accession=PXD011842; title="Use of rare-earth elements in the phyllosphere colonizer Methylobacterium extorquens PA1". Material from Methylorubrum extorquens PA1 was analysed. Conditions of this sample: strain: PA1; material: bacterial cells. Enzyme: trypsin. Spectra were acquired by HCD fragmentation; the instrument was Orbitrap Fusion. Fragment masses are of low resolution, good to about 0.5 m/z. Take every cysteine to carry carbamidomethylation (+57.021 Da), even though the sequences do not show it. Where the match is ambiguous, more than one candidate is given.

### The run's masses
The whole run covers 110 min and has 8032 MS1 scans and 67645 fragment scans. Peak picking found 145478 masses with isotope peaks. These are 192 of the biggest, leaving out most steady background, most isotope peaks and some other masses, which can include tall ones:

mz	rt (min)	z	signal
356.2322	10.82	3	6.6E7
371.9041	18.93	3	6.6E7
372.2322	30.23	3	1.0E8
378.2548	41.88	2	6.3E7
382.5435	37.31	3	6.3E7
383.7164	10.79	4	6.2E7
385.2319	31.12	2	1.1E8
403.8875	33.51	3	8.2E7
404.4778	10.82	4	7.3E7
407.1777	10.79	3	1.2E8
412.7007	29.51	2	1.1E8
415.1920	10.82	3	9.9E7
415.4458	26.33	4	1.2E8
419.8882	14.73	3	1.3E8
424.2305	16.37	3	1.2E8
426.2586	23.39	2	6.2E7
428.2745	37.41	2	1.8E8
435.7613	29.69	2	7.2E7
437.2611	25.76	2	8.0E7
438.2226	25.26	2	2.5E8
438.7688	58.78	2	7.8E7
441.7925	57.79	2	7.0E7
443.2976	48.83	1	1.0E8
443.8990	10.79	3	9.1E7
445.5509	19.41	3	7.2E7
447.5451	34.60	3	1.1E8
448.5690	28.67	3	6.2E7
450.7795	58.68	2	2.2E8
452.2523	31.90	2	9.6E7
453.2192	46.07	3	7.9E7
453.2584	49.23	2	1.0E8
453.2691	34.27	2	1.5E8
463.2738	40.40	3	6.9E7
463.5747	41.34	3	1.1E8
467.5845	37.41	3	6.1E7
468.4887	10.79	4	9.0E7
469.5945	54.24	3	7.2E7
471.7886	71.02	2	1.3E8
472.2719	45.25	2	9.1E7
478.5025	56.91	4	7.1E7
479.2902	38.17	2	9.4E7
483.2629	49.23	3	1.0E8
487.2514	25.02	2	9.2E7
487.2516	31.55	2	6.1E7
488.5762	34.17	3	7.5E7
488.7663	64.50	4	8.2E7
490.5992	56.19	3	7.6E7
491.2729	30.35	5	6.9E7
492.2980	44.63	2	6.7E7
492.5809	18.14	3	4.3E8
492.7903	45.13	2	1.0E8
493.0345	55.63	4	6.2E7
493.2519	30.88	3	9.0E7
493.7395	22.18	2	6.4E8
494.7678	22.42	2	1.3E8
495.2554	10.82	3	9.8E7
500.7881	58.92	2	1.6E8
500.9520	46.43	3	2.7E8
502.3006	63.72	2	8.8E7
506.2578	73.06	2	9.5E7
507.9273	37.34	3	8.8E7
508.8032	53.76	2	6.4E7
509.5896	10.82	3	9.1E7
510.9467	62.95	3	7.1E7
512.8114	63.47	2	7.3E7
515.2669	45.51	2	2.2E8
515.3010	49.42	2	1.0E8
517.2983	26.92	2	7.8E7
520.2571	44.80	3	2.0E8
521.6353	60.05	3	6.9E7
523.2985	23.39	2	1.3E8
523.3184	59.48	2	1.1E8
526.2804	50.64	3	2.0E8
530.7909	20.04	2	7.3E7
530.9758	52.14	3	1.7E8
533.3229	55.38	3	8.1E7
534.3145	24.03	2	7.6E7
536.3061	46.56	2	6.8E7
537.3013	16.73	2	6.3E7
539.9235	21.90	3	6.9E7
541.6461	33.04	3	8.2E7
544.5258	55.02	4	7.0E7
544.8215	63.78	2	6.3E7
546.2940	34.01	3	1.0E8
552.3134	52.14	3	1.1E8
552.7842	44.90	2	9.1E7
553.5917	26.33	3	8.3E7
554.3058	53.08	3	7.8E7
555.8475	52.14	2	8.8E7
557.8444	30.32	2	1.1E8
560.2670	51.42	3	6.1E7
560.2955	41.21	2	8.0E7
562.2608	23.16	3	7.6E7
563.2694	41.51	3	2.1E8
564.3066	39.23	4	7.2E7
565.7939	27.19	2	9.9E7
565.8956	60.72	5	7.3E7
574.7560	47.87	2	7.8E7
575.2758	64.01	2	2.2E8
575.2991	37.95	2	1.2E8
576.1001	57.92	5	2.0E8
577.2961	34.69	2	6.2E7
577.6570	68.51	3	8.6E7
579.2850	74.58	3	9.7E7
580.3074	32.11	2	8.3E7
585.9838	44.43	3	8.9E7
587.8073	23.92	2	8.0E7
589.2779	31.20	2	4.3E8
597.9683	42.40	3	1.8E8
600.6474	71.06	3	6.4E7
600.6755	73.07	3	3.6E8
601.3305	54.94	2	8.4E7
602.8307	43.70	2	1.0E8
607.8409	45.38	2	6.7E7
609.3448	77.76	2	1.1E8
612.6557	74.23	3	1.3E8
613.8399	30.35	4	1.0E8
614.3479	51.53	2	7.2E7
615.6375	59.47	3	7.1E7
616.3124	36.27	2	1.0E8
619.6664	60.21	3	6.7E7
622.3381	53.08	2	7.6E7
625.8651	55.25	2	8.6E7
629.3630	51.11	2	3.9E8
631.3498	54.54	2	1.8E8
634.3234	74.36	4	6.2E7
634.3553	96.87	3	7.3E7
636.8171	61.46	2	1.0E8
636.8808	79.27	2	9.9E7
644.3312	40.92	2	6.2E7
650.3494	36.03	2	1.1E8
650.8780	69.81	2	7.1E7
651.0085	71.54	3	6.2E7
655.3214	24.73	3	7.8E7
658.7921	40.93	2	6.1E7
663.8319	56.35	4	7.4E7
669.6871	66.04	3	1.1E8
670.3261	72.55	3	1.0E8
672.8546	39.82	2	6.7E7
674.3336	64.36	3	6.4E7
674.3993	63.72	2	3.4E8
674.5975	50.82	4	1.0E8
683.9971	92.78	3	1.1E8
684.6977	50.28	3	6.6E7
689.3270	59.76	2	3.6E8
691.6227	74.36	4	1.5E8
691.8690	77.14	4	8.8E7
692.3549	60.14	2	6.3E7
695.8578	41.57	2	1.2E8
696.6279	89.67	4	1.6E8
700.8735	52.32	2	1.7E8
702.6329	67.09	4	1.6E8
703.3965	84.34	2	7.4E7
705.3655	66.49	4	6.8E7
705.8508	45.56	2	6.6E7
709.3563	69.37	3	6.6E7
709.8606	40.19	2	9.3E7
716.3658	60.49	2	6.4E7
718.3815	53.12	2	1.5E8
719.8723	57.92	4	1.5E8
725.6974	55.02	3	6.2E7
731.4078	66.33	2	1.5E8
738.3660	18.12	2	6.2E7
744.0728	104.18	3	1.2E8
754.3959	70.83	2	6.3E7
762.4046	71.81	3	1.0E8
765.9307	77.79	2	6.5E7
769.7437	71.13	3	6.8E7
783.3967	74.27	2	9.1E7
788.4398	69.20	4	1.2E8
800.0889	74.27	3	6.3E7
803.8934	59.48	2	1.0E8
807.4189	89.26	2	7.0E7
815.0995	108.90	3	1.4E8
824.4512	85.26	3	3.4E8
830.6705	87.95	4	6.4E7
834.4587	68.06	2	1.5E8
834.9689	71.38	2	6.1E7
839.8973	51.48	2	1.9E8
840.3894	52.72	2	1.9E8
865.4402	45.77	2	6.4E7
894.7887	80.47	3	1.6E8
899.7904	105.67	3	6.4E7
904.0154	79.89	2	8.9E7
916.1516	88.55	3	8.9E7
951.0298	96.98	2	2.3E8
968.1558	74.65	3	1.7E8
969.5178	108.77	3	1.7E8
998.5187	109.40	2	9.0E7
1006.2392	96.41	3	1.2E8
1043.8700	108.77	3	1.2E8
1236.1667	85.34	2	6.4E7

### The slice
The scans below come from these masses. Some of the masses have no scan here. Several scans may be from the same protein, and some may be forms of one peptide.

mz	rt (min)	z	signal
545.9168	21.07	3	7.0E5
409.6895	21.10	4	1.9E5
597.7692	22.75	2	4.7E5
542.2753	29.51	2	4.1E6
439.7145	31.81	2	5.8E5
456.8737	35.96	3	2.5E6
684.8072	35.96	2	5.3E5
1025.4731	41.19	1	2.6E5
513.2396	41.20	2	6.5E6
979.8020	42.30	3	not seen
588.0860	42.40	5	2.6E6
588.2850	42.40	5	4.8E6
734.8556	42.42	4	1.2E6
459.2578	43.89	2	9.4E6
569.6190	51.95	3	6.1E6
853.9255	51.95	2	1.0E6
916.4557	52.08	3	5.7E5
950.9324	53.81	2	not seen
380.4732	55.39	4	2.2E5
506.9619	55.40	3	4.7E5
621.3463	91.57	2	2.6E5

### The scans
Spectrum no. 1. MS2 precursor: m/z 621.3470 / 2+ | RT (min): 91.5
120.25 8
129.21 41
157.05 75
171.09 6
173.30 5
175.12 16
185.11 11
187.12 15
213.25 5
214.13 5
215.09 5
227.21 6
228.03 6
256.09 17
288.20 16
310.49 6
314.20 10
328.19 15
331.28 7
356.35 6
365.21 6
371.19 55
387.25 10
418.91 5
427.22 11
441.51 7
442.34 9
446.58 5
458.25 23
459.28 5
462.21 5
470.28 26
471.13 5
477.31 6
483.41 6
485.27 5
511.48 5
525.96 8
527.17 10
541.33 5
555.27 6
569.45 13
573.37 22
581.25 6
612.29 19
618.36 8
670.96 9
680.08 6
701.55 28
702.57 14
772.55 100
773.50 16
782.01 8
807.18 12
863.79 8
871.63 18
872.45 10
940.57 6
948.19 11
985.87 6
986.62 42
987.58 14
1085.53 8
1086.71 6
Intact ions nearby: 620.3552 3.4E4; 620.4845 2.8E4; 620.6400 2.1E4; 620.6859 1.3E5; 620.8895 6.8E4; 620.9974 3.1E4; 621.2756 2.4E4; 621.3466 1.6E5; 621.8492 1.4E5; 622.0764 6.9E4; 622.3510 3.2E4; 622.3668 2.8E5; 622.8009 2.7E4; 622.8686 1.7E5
Interpretation: (+43.01)-LVDVAQDAVIR 90%
Protein: DNA-directed RNA polymerase subunit beta' (rpoC, A9W8N9, Methylorubrum extorquens)
Peak assignments: 175.12 -> y1; 288.20 -> y2; 387.25 -> y3; 458.25 -> y4; 573.37 -> y5; 701.55 -> y6; 772.55 -> y7; 871.63 -> y8; 986.62 -> y9; 1085.53 -> y10; 157.05 -> b1; 256.09 -> b2; 371.19 -> b3; 470.28 -> b4; 541.33 -> b5; 555.27 -> y5-H2O; 129.21 -> a1; 228.03 -> a2; 442.34 -> a4; 612.29 -> prec-H2O++; 459.28 -> y4 iso1; 471.13 -> b4 iso1; 702.57 -> y6 iso1; 773.50 -> y7 iso1; 872.45 -> y8 iso1; 987.58 -> y9 iso1; 1086.71 -> y10 iso1

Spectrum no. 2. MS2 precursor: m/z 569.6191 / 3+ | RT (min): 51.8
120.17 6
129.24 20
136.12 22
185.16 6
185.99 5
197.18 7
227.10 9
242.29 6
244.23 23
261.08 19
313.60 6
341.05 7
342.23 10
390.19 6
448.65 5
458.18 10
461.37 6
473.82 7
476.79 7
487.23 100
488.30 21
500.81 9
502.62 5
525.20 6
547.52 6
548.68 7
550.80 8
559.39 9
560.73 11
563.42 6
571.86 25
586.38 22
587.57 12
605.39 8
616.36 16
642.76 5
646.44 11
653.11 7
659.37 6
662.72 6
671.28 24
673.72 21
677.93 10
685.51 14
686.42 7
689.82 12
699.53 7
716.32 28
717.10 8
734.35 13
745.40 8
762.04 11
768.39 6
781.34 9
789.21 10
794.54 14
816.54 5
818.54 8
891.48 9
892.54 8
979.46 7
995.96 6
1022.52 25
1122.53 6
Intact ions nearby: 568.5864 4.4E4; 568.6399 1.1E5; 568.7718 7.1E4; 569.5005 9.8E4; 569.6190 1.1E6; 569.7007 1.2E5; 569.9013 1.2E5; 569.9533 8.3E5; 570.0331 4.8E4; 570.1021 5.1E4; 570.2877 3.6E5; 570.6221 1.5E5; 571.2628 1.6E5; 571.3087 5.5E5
Interpretation: AGISFGKDDMVVPENK 99%
Protein: DNA-directed RNA polymerase subunit beta' (rpoC, A9W8N9, Methylorubrum extorquens)
Peak assignments: 261.08 -> y2; 390.19 -> y3; 487.23 -> y4; 586.38 -> y5; 685.51 -> y6; 816.54 -> y7; 616.36 -> y11++; 689.82 -> y12++; 818.54 -> y15++; 242.29 -> b3; 891.48 -> b9; 1022.52 -> b10; 659.37 -> b13++; 129.24 -> b2 or y1-H2O; 244.23 -> y4++ or y2-NH3; 120.17 -> imm F; 488.30 -> y4 iso1; 686.42 -> y6 iso1

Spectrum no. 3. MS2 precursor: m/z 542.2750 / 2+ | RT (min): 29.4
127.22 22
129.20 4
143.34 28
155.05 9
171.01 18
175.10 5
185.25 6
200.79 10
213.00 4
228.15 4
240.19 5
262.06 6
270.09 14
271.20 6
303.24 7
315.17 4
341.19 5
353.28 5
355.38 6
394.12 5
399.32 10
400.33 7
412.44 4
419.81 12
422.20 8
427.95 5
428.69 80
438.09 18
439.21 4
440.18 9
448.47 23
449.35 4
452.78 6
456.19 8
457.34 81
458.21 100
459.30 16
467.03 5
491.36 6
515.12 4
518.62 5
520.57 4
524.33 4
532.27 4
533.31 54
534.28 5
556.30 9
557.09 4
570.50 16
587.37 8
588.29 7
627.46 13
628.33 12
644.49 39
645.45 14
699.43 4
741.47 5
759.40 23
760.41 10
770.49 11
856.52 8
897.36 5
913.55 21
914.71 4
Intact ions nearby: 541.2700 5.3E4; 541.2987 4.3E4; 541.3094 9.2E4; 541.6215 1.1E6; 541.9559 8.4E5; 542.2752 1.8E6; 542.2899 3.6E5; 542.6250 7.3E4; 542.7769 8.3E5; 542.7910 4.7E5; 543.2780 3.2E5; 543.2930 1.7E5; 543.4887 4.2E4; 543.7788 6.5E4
Interpretation: GLGPDGEPVSR 99%
Protein: DNA-directed RNA polymerase subunit beta' (rpoC, A9W8N9, Methylorubrum extorquens)
Peak assignments: 175.10 -> y1; 262.06 -> y2; 458.21 -> y4; 587.37 -> y5; 644.49 -> y6; 759.40 -> y7; 856.52 -> y8; 428.69 -> y8++; 913.55 -> y9; 457.34 -> y9++; 171.01 -> b2; 228.15 -> b3; 440.18 -> b5; 741.47 -> y7-H2O; 419.81 -> y8-H2O++; 448.47 -> y9-H2O++; 422.20 -> b5-H2O; 533.31 -> prec-H2O++; 459.30 -> y4 iso1; 645.45 -> y6 iso1; 760.41 -> y7 iso1; 914.71 -> y9 iso1

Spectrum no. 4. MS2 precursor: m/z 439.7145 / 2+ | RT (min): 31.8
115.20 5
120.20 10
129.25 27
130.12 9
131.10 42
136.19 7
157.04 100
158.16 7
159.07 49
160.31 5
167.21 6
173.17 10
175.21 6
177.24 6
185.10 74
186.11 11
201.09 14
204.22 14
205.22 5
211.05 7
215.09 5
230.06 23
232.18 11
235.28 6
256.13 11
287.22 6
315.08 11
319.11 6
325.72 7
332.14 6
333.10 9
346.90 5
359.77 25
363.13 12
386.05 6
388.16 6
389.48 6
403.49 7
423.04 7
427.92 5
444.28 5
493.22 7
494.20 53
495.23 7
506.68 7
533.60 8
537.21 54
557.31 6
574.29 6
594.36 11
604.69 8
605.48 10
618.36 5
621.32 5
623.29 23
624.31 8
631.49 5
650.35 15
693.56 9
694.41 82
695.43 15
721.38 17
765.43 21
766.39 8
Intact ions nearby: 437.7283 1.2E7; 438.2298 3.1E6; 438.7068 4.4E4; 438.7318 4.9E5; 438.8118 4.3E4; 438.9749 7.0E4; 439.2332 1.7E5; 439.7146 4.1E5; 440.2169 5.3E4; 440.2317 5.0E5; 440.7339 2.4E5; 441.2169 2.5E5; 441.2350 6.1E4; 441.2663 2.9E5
Interpretation: LAAEMMGR 99%
Protein: DNA-directed RNA polymerase subunit beta' (rpoC, A9W8N9, Methylorubrum extorquens)
Peak assignments: 175.21 -> y1; 232.18 -> y2; 363.13 -> y3; 494.20 -> y4; 623.29 -> y5; 694.41 -> y6; 765.43 -> y7; 185.10 -> b2; 256.13 -> b3; 215.09 -> y2-NH3; 167.21 -> b2-H2O; 157.04 -> a2; 495.23 -> y4 iso1; 624.31 -> y5 iso1; 695.43 -> y6 iso1; 766.39 -> y7 iso1

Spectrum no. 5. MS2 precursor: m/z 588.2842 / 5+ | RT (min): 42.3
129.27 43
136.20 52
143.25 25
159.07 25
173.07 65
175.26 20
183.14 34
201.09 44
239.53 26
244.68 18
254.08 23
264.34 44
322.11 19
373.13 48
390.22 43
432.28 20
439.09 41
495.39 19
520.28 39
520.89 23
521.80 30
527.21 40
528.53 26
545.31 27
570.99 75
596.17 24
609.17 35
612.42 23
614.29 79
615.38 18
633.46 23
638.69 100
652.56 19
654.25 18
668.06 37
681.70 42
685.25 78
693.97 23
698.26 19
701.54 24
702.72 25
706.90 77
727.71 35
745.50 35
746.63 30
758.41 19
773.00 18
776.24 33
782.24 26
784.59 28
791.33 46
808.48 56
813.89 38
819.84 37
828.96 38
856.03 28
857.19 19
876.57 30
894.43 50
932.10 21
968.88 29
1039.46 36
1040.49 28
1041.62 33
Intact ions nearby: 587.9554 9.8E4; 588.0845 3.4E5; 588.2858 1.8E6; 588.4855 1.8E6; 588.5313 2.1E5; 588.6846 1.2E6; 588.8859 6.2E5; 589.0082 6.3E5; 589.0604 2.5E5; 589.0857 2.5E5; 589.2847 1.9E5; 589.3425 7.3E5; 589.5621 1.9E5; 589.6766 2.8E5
Interpretation: ISAVQKDEN(+0.98)GADKQVNSIYMMSHSGAR 40%; else ISAVQKDENGADKQVN(+0.98)SIYMMSHSGAR 35%; else ISAVQKDENGADKQ(+0.98)VNSIYMMSHSGAR 15%; else ISAVQKDENGADKQVNSIYMMSHSGAR with an M+1 precursor 5%
Protein: DNA-directed RNA polymerase subunit beta' (rpoC, A9W8N9, Methylorubrum extorquens)
Peak assignments for the leading candidate: 175.26 -> y1; 390.22 -> y4; 527.21 -> y5; 264.34 -> y5++; 614.29 -> y6; 745.50 -> y7; 1039.46 -> y9; 520.28 -> y9++; 791.33 -> y14++; 813.89 -> y22+++; 201.09 -> b2; 183.14 -> b2-H2O; 254.08 -> b3-H2O; 173.07 -> a2; 373.13 -> y7++ or y4-NH3; 596.17 -> b17+++ or y6-H2O; 136.20 -> imm Y; 1040.49 -> y9 iso1

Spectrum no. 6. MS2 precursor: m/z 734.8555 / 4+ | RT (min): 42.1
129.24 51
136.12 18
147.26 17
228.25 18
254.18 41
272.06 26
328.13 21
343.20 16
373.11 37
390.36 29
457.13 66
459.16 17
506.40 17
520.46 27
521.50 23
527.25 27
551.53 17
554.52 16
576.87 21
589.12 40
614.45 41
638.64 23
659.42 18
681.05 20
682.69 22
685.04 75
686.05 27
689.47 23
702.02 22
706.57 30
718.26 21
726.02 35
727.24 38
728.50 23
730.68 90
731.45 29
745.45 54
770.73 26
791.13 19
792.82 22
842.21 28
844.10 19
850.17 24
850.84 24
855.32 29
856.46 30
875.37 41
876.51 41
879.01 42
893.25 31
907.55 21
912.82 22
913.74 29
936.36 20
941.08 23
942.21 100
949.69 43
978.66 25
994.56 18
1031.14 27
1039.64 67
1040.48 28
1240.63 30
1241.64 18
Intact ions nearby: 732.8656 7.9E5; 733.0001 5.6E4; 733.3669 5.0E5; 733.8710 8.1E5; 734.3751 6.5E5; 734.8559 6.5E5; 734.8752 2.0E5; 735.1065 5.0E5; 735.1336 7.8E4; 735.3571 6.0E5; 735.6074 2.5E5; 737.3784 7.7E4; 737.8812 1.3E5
Interpretation: ISAVQKDENGADKQVNSIYMMSHSGAR 99%
Protein: DNA-directed RNA polymerase subunit beta' (rpoC, A9W8N9, Methylorubrum extorquens)
Peak assignments: 390.36 -> y4; 527.25 -> y5; 614.45 -> y6; 745.45 -> y7; 876.51 -> y8; 1039.64 -> y9; 520.46 -> y9++; 576.87 -> y10++; 727.24 -> y13++; 791.13 -> y14++; 855.32 -> y15++; 912.82 -> y16++; 689.47 -> y19+++; 856.46 -> y23+++; 942.21 -> y26+++; 792.82 -> b15++; 893.25 -> b17++; 949.69 -> b18++; 1031.14 -> b19++; 879.01 -> b24+++; 228.25 -> y2-H2O; 730.68 -> prec-H2O++++; 136.12 -> imm Y; 1040.48 -> y9 iso1

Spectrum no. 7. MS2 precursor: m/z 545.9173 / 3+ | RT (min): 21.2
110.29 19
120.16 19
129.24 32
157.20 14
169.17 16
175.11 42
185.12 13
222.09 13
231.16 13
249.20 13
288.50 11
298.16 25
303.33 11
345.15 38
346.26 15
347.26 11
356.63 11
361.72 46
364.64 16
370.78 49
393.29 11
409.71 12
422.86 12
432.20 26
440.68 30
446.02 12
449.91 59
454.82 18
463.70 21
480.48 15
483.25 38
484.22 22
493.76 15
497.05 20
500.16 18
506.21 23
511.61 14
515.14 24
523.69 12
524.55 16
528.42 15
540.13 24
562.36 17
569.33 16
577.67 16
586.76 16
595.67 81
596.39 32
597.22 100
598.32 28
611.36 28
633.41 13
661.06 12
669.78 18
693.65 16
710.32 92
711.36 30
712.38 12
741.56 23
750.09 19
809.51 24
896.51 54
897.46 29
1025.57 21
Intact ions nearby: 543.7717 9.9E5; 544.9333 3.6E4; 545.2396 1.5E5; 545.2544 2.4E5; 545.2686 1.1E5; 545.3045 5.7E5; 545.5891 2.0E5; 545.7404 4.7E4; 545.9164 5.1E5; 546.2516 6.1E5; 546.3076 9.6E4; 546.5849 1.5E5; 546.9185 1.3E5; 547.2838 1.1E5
Interpretation: HCGQKESVIFCDR 99%
Protein: DNA-directed RNA polymerase subunit beta' (rpoC, A9W8N9, Methylorubrum extorquens)
Peak assignments: 175.11 -> y1; 597.22 -> y4; 710.32 -> y5; 809.51 -> y6; 896.51 -> y7; 1025.57 -> y8; 577.67 -> y9++; 669.78 -> y11++; 750.09 -> y12++; 298.16 -> b2; 483.25 -> b4; 611.36 -> b5; 370.78 -> b6++; 463.70 -> b8++; 157.20 -> y1-H2O; 432.20 -> y3-H2O; 361.72 -> b6-H2O++; 449.91 -> b11+++ or y3; 540.13 -> prec-H2O+++; 120.16 -> imm F; 598.32 -> y4 iso1; 711.36 -> y5 iso1; 897.46 -> y7 iso1

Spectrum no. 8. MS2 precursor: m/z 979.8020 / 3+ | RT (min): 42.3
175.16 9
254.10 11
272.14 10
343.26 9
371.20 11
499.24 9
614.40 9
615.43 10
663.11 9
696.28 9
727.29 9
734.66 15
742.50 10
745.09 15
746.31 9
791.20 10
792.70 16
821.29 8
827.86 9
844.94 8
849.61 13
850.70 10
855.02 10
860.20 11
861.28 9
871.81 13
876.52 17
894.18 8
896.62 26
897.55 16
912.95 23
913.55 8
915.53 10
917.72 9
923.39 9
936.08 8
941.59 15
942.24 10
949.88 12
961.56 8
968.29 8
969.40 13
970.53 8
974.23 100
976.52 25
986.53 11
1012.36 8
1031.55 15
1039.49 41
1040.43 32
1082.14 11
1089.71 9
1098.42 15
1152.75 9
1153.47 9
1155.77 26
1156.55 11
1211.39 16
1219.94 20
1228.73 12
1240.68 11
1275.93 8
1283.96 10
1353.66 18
Compared with scan 6, this peptide measures about 0.99 Da heavier. Shared peaks include that scan's b18++, b19++, y6, y8, y9, y14++ and y15++.
Interpretation: ISAVQKDEN(+0.98)GADKQVNSIYMMSHSGAR 95%
Protein: DNA-directed RNA polymerase subunit beta' (rpoC, A9W8N9, Methylorubrum extorquens)
Peak assignments: 175.16 -> y1; 614.40 -> y6; 876.52 -> y8; 1039.49 -> y9; 1152.75 -> y10; 1353.66 -> y12; 791.20 -> y14++; 855.02 -> y15++; 976.52 -> y18++; 1098.42 -> y20++; 272.14 -> b3; 371.20 -> b4; 499.24 -> b5; 742.50 -> b7; 986.53 -> b9; 615.43 -> b12++; 949.88 -> b18++; 1031.55 -> b19++; 936.08 -> y26-H2O+++; 254.10 -> b3-H2O; 969.40 -> b9-NH3; 974.23 -> prec-H2O+++; 970.53 -> b9-NH3 iso1; 1040.43 -> y9 iso1

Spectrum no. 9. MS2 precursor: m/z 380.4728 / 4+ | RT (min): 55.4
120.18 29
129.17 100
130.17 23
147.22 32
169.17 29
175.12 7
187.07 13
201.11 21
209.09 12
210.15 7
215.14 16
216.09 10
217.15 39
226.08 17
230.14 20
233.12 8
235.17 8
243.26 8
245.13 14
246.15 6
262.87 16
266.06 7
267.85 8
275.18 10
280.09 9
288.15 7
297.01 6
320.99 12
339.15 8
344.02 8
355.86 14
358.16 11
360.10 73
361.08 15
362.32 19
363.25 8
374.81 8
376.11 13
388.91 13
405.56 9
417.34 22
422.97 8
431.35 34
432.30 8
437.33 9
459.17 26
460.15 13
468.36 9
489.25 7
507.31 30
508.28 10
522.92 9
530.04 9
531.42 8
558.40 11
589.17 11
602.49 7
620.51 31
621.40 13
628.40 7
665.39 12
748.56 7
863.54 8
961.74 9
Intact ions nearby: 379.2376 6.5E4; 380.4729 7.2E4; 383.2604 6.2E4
Interpretation: VPFDVVNKLMTKK 99%
Protein: DNA-directed RNA polymerase subunit beta' (rpoC, A9W8N9, Methylorubrum extorquens)
Peak assignments: 147.22 -> y1; 275.18 -> y2; 507.31 -> y4; 620.51 -> y5; 748.56 -> y6; 374.81 -> y6++; 961.74 -> y8; 459.17 -> b4; 558.40 -> b5; 129.17 -> y1-H2O; 489.25 -> y4-H2O; 602.49 -> y5-H2O; 169.17 -> a2; 431.35 -> a4 or y7++; 120.18 -> imm F; 508.28 -> y4 iso1; 621.40 -> y5 iso1

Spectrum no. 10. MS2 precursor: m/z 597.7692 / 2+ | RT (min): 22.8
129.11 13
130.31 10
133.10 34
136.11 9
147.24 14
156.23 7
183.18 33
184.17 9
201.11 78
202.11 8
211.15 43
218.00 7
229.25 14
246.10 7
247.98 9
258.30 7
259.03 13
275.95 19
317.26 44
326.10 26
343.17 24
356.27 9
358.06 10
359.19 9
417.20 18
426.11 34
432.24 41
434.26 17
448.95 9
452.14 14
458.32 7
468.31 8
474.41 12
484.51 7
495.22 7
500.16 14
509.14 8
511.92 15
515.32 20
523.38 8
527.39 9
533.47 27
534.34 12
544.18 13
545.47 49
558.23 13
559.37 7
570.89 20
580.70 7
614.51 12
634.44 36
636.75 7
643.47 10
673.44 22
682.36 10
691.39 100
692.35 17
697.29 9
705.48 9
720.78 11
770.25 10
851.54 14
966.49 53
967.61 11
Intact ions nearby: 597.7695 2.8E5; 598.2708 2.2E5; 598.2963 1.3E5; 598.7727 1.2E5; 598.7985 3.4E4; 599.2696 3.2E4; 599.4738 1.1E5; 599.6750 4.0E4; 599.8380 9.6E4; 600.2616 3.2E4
Interpretation: EVDCGTTN(+0.98)GIK 99%
Protein: DNA-directed RNA polymerase subunit beta' (rpoC, A9W8N9, Methylorubrum extorquens)
Peak assignments: 147.24 -> y1; 317.26 -> y3; 432.24 -> y4; 634.44 -> y6; 691.39 -> y7; 851.54 -> y8; 426.11 -> y8++; 966.49 -> y9; 229.25 -> b2; 129.11 -> y1-H2O; 515.32 -> y5-H2O; 258.30 -> y5-H2O++; 673.44 -> y7-H2O; 211.15 -> b2-H2O; 326.10 -> b3-H2O; 201.11 -> a2; 533.47 -> y10++ or y5; 692.35 -> y7 iso1; 967.61 -> y9 iso1

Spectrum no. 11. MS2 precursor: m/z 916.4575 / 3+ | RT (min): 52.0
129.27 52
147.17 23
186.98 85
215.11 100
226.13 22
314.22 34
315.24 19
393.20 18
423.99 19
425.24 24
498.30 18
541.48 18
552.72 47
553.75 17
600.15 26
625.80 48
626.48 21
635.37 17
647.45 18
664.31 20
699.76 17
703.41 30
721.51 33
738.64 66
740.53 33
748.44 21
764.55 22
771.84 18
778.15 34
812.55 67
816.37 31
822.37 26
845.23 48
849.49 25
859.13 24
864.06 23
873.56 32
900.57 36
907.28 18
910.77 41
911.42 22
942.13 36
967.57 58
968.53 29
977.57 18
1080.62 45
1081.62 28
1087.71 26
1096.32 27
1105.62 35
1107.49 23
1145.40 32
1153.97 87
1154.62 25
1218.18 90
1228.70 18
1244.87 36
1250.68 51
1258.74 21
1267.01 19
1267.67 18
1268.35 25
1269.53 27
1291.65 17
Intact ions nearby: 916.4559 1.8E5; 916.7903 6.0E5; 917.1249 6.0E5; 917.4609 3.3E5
Interpretation: TLVKDYEQQYNDGLITQGEKYNK 99%
Protein: DNA-directed RNA polymerase subunit beta' (rpoC, A9W8N9, Methylorubrum extorquens)
Peak assignments: 147.17 -> y1; 967.57 -> y8; 1080.62 -> y9; 1250.68 -> y11; 625.80 -> y11++; 740.53 -> y13++; 822.37 -> y14++; 1096.32 -> y18++; 1267.01 -> y21++; 845.23 -> y21+++; 215.11 -> b2; 314.22 -> b3; 849.49 -> b7; 977.57 -> b8; 1105.62 -> b9; 778.15 -> b13++; 664.31 -> y5-NH3; 703.41 -> b6-NH3; 425.24 -> b7++ or b4-NH3; 910.77 -> prec-H2O+++; 968.53 -> y8 iso1; 1081.62 -> y9 iso1

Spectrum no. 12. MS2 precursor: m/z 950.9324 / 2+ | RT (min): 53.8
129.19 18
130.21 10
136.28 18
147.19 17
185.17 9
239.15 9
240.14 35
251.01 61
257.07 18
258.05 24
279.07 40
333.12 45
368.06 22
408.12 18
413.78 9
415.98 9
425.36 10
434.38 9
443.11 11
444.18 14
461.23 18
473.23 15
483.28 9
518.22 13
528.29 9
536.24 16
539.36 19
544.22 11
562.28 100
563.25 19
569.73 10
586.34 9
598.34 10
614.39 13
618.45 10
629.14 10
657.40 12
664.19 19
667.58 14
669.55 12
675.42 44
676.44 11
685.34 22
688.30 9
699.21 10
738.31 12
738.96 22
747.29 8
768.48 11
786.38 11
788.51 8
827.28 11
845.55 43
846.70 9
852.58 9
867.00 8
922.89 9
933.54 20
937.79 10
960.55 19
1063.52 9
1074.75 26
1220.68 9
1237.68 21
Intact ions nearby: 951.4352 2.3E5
Interpretation: DYEQQYNDGLITQGEK 99%
Protein: DNA-directed RNA polymerase subunit beta' (rpoC, A9W8N9, Methylorubrum extorquens)
Peak assignments: 147.19 -> y1; 333.12 -> y3; 461.23 -> y4; 562.28 -> y5; 675.42 -> y6; 788.51 -> y7; 845.55 -> y8; 960.55 -> y9; 1237.68 -> y11; 279.07 -> b2; 408.12 -> b3; 536.24 -> b4; 664.19 -> b5; 827.28 -> b6; 129.19 -> y1-H2O; 657.40 -> y6-H2O; 518.22 -> b4-H2O; 251.01 -> a2; 563.25 -> y5 iso1; 676.44 -> y6 iso1; 846.70 -> y8 iso1

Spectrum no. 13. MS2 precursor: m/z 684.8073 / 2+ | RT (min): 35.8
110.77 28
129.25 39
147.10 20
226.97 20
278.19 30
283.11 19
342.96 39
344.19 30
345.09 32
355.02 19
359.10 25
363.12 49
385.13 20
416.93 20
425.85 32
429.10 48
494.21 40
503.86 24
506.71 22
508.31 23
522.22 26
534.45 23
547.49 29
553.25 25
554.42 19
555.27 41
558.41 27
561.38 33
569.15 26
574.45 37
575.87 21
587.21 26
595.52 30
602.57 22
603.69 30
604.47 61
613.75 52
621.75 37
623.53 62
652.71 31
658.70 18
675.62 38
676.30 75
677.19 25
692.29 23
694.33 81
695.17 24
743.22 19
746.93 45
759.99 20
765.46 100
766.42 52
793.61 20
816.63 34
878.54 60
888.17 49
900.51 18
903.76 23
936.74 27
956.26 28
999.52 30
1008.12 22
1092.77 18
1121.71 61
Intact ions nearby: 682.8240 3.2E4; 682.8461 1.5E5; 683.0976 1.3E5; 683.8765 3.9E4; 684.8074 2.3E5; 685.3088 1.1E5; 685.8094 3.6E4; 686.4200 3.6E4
Compared with scan 4, the neutral mass is about 490.19 Da heavier. Shared peaks include scan 4's y4, y5, y6 and y7.
Interpretation: CSDKLAAEMMGR 99%
Protein: DNA-directed RNA polymerase subunit beta' (rpoC, A9W8N9, Methylorubrum extorquens)
Peak assignments: 494.21 -> y4; 623.53 -> y5; 694.33 -> y6; 765.46 -> y7; 878.54 -> y8; 1121.71 -> y10; 561.38 -> y10++; 604.47 -> b5; 587.21 -> b5-NH3; 363.12 -> b3 or y3; 503.86 -> y9++ or b9++; 676.30 -> prec-H2O++; 695.17 -> y6 iso1; 766.42 -> y7 iso1

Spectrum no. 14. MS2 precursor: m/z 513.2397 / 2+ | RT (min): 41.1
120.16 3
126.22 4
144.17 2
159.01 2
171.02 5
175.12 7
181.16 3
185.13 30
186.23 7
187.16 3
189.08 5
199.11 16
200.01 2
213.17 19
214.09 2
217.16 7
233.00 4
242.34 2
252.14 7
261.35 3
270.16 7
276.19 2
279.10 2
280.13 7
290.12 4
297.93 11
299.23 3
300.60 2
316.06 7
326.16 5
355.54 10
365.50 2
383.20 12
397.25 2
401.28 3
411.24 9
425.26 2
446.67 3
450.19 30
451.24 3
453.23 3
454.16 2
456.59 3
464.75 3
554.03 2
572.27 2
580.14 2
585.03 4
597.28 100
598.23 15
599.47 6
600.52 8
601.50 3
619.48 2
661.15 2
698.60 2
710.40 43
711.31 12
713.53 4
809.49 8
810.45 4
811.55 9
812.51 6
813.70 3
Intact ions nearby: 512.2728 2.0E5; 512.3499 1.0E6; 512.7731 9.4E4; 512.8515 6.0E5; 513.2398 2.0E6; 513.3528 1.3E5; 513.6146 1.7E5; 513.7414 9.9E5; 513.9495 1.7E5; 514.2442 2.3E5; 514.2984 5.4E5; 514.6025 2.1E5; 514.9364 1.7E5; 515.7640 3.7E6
Against scan 7, this peptide measures about 610.27 Da lighter. The peaks in common include that scan's y1, y4, y5 and y6.
Interpretation: ESVIFCDR 99%
Protein: DNA-directed RNA polymerase subunit beta' (rpoC, A9W8N9, Methylorubrum extorquens)
Peak assignments: 175.12 -> y1; 450.19 -> y3; 597.28 -> y4; 710.40 -> y5; 355.54 -> y5++; 809.49 -> y6; 217.16 -> b2; 199.11 -> b2-H2O; 411.24 -> b4-H2O; 189.08 -> a2; 401.28 -> a4; 120.16 -> imm F; 451.24 -> y3 iso1; 598.23 -> y4 iso1; 711.31 -> y5 iso1; 810.45 -> y6 iso1

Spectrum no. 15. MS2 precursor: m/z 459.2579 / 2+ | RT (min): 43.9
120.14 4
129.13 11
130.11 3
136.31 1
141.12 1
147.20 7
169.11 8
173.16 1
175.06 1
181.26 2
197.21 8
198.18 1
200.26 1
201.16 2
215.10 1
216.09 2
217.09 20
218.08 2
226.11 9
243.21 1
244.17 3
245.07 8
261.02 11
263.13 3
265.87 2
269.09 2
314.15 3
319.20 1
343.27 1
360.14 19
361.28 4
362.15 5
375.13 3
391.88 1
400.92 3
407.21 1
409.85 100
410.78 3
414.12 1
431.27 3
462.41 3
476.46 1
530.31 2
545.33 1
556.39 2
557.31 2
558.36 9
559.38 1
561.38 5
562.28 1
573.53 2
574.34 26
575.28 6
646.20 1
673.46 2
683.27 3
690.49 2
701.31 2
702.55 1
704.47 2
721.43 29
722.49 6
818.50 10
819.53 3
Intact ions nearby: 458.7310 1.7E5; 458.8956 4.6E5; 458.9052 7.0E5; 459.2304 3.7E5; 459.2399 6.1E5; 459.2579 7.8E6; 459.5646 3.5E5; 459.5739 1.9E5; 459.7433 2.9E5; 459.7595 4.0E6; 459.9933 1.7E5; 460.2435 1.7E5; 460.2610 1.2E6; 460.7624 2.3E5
Compared with scan 9, this peptide measures about 601.36 Da lighter. Shared peaks include that scan's b5 and y1. Moved by the same mass: scan 9's y8 to 360.14 (y3 here).
Interpretation: VPFDVVNK 99%
Protein: DNA-directed RNA polymerase subunit beta' (rpoC, A9W8N9, Methylorubrum extorquens)
Peak assignments: 147.20 -> y1; 261.02 -> y2; 360.14 -> y3; 574.34 -> y5; 721.43 -> y6; 818.50 -> y7; 409.85 -> y7++; 197.21 -> b2; 558.36 -> b5; 129.13 -> y1-H2O; 244.17 -> y2-NH3; 556.39 -> y5-H2O; 557.31 -> y5-NH3; 169.11 -> a2; 431.27 -> a4; 530.31 -> a5; 120.14 -> imm F; 559.38 -> b5 iso1; 575.28 -> y5 iso1; 722.49 -> y6 iso1; 819.53 -> y7 iso1

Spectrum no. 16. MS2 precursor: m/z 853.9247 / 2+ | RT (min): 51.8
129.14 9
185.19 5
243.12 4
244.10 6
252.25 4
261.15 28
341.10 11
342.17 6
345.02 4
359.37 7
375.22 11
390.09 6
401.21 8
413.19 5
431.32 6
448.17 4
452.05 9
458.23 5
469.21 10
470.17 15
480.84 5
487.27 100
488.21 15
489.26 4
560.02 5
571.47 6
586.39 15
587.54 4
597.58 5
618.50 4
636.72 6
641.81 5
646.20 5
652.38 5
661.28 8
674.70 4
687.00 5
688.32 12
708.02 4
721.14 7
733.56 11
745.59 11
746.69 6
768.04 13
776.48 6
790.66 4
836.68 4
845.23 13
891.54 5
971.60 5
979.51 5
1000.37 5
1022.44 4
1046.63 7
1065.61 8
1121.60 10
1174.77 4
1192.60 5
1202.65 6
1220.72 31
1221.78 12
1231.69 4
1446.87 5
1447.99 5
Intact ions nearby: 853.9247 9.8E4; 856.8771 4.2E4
Same neutral mass as scan 2, in a different charge state and at about the same time. Recurring here: that scan's b9, b10, y2, y3, y4 and y5.
Interpretation: AGISFGKDDMVVPENK 99%
Protein: DNA-directed RNA polymerase subunit beta' (rpoC, A9W8N9, Methylorubrum extorquens)
Peak assignments: 261.15 -> y2; 390.09 -> y3; 487.27 -> y4; 586.39 -> y5; 1046.63 -> y9; 1174.77 -> y10; 1231.69 -> y11; 733.56 -> y13++; 129.14 -> b2; 661.28 -> b7; 776.48 -> b8; 891.54 -> b9; 1022.44 -> b10; 1121.60 -> b11; 1220.72 -> b12; 1446.87 -> b14; 243.12 -> y2-H2O; 244.10 -> y2-NH3; 469.21 -> y4-H2O; 470.17 -> y4-NH3; 458.23 -> b5-H2O; 1202.65 -> b12-H2O; 1192.60 -> a12; 845.23 -> prec-H2O++; 488.21 -> y4 iso1; 587.54 -> y5 iso1; 1221.78 -> b12 iso1; 1447.99 -> b14 iso1

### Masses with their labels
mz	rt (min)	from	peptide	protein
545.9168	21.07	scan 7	HCGQKESVIFCDR	rpoC
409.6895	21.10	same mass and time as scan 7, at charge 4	HCGQKESVIFCDR	rpoC
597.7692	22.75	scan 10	EVDCGTTN(+0.98)GIK	rpoC
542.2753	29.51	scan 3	GLGPDGEPVSR	rpoC
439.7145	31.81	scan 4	LAAEMMGR	rpoC
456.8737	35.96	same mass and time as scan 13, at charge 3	CSDKLAAEMMGR	rpoC
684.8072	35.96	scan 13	CSDKLAAEMMGR	rpoC
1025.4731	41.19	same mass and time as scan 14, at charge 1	ESVIFCDR	rpoC
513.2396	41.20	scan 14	ESVIFCDR	rpoC
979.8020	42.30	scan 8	ISAVQKDEN(+0.98)GADKQVNSIYMMSHSGAR	rpoC
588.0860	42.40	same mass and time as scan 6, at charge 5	ISAVQKDENGADKQVNSIYMMSHSGAR	rpoC
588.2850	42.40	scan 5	ISAVQKDEN(+0.98)GADKQVNSIYMMSHSGAR (modification uncertain)	rpoC
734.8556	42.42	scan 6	ISAVQKDENGADKQVNSIYMMSHSGAR	rpoC
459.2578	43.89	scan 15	VPFDVVNK	rpoC
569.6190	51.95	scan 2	AGISFGKDDMVVPENK	rpoC
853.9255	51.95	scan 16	AGISFGKDDMVVPENK	rpoC
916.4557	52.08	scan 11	TLVKDYEQQYNDGLITQGEKYNK	rpoC
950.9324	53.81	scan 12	DYEQQYNDGLITQGEK	rpoC
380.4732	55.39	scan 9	VPFDVVNKLMTKK	rpoC
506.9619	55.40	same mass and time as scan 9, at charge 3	VPFDVVNKLMTKK	rpoC
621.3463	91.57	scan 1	(+43.01)-LVDVAQDAVIR	rpoC

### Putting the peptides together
- Scans 1, 2, 3, 4, 5, 6, 7, 8, 9, 10, 11, 12, 13, 14, 15 and 16: 13 peptides of DNA-directed RNA polymerase subunit beta' (rpoC, A9W8N9, Methylorubrum extorquens). These scans cover residues 566-576, 597-609, 621-633, 645-660, 669-691, 699-737 and 806-827 of its 1405 residues.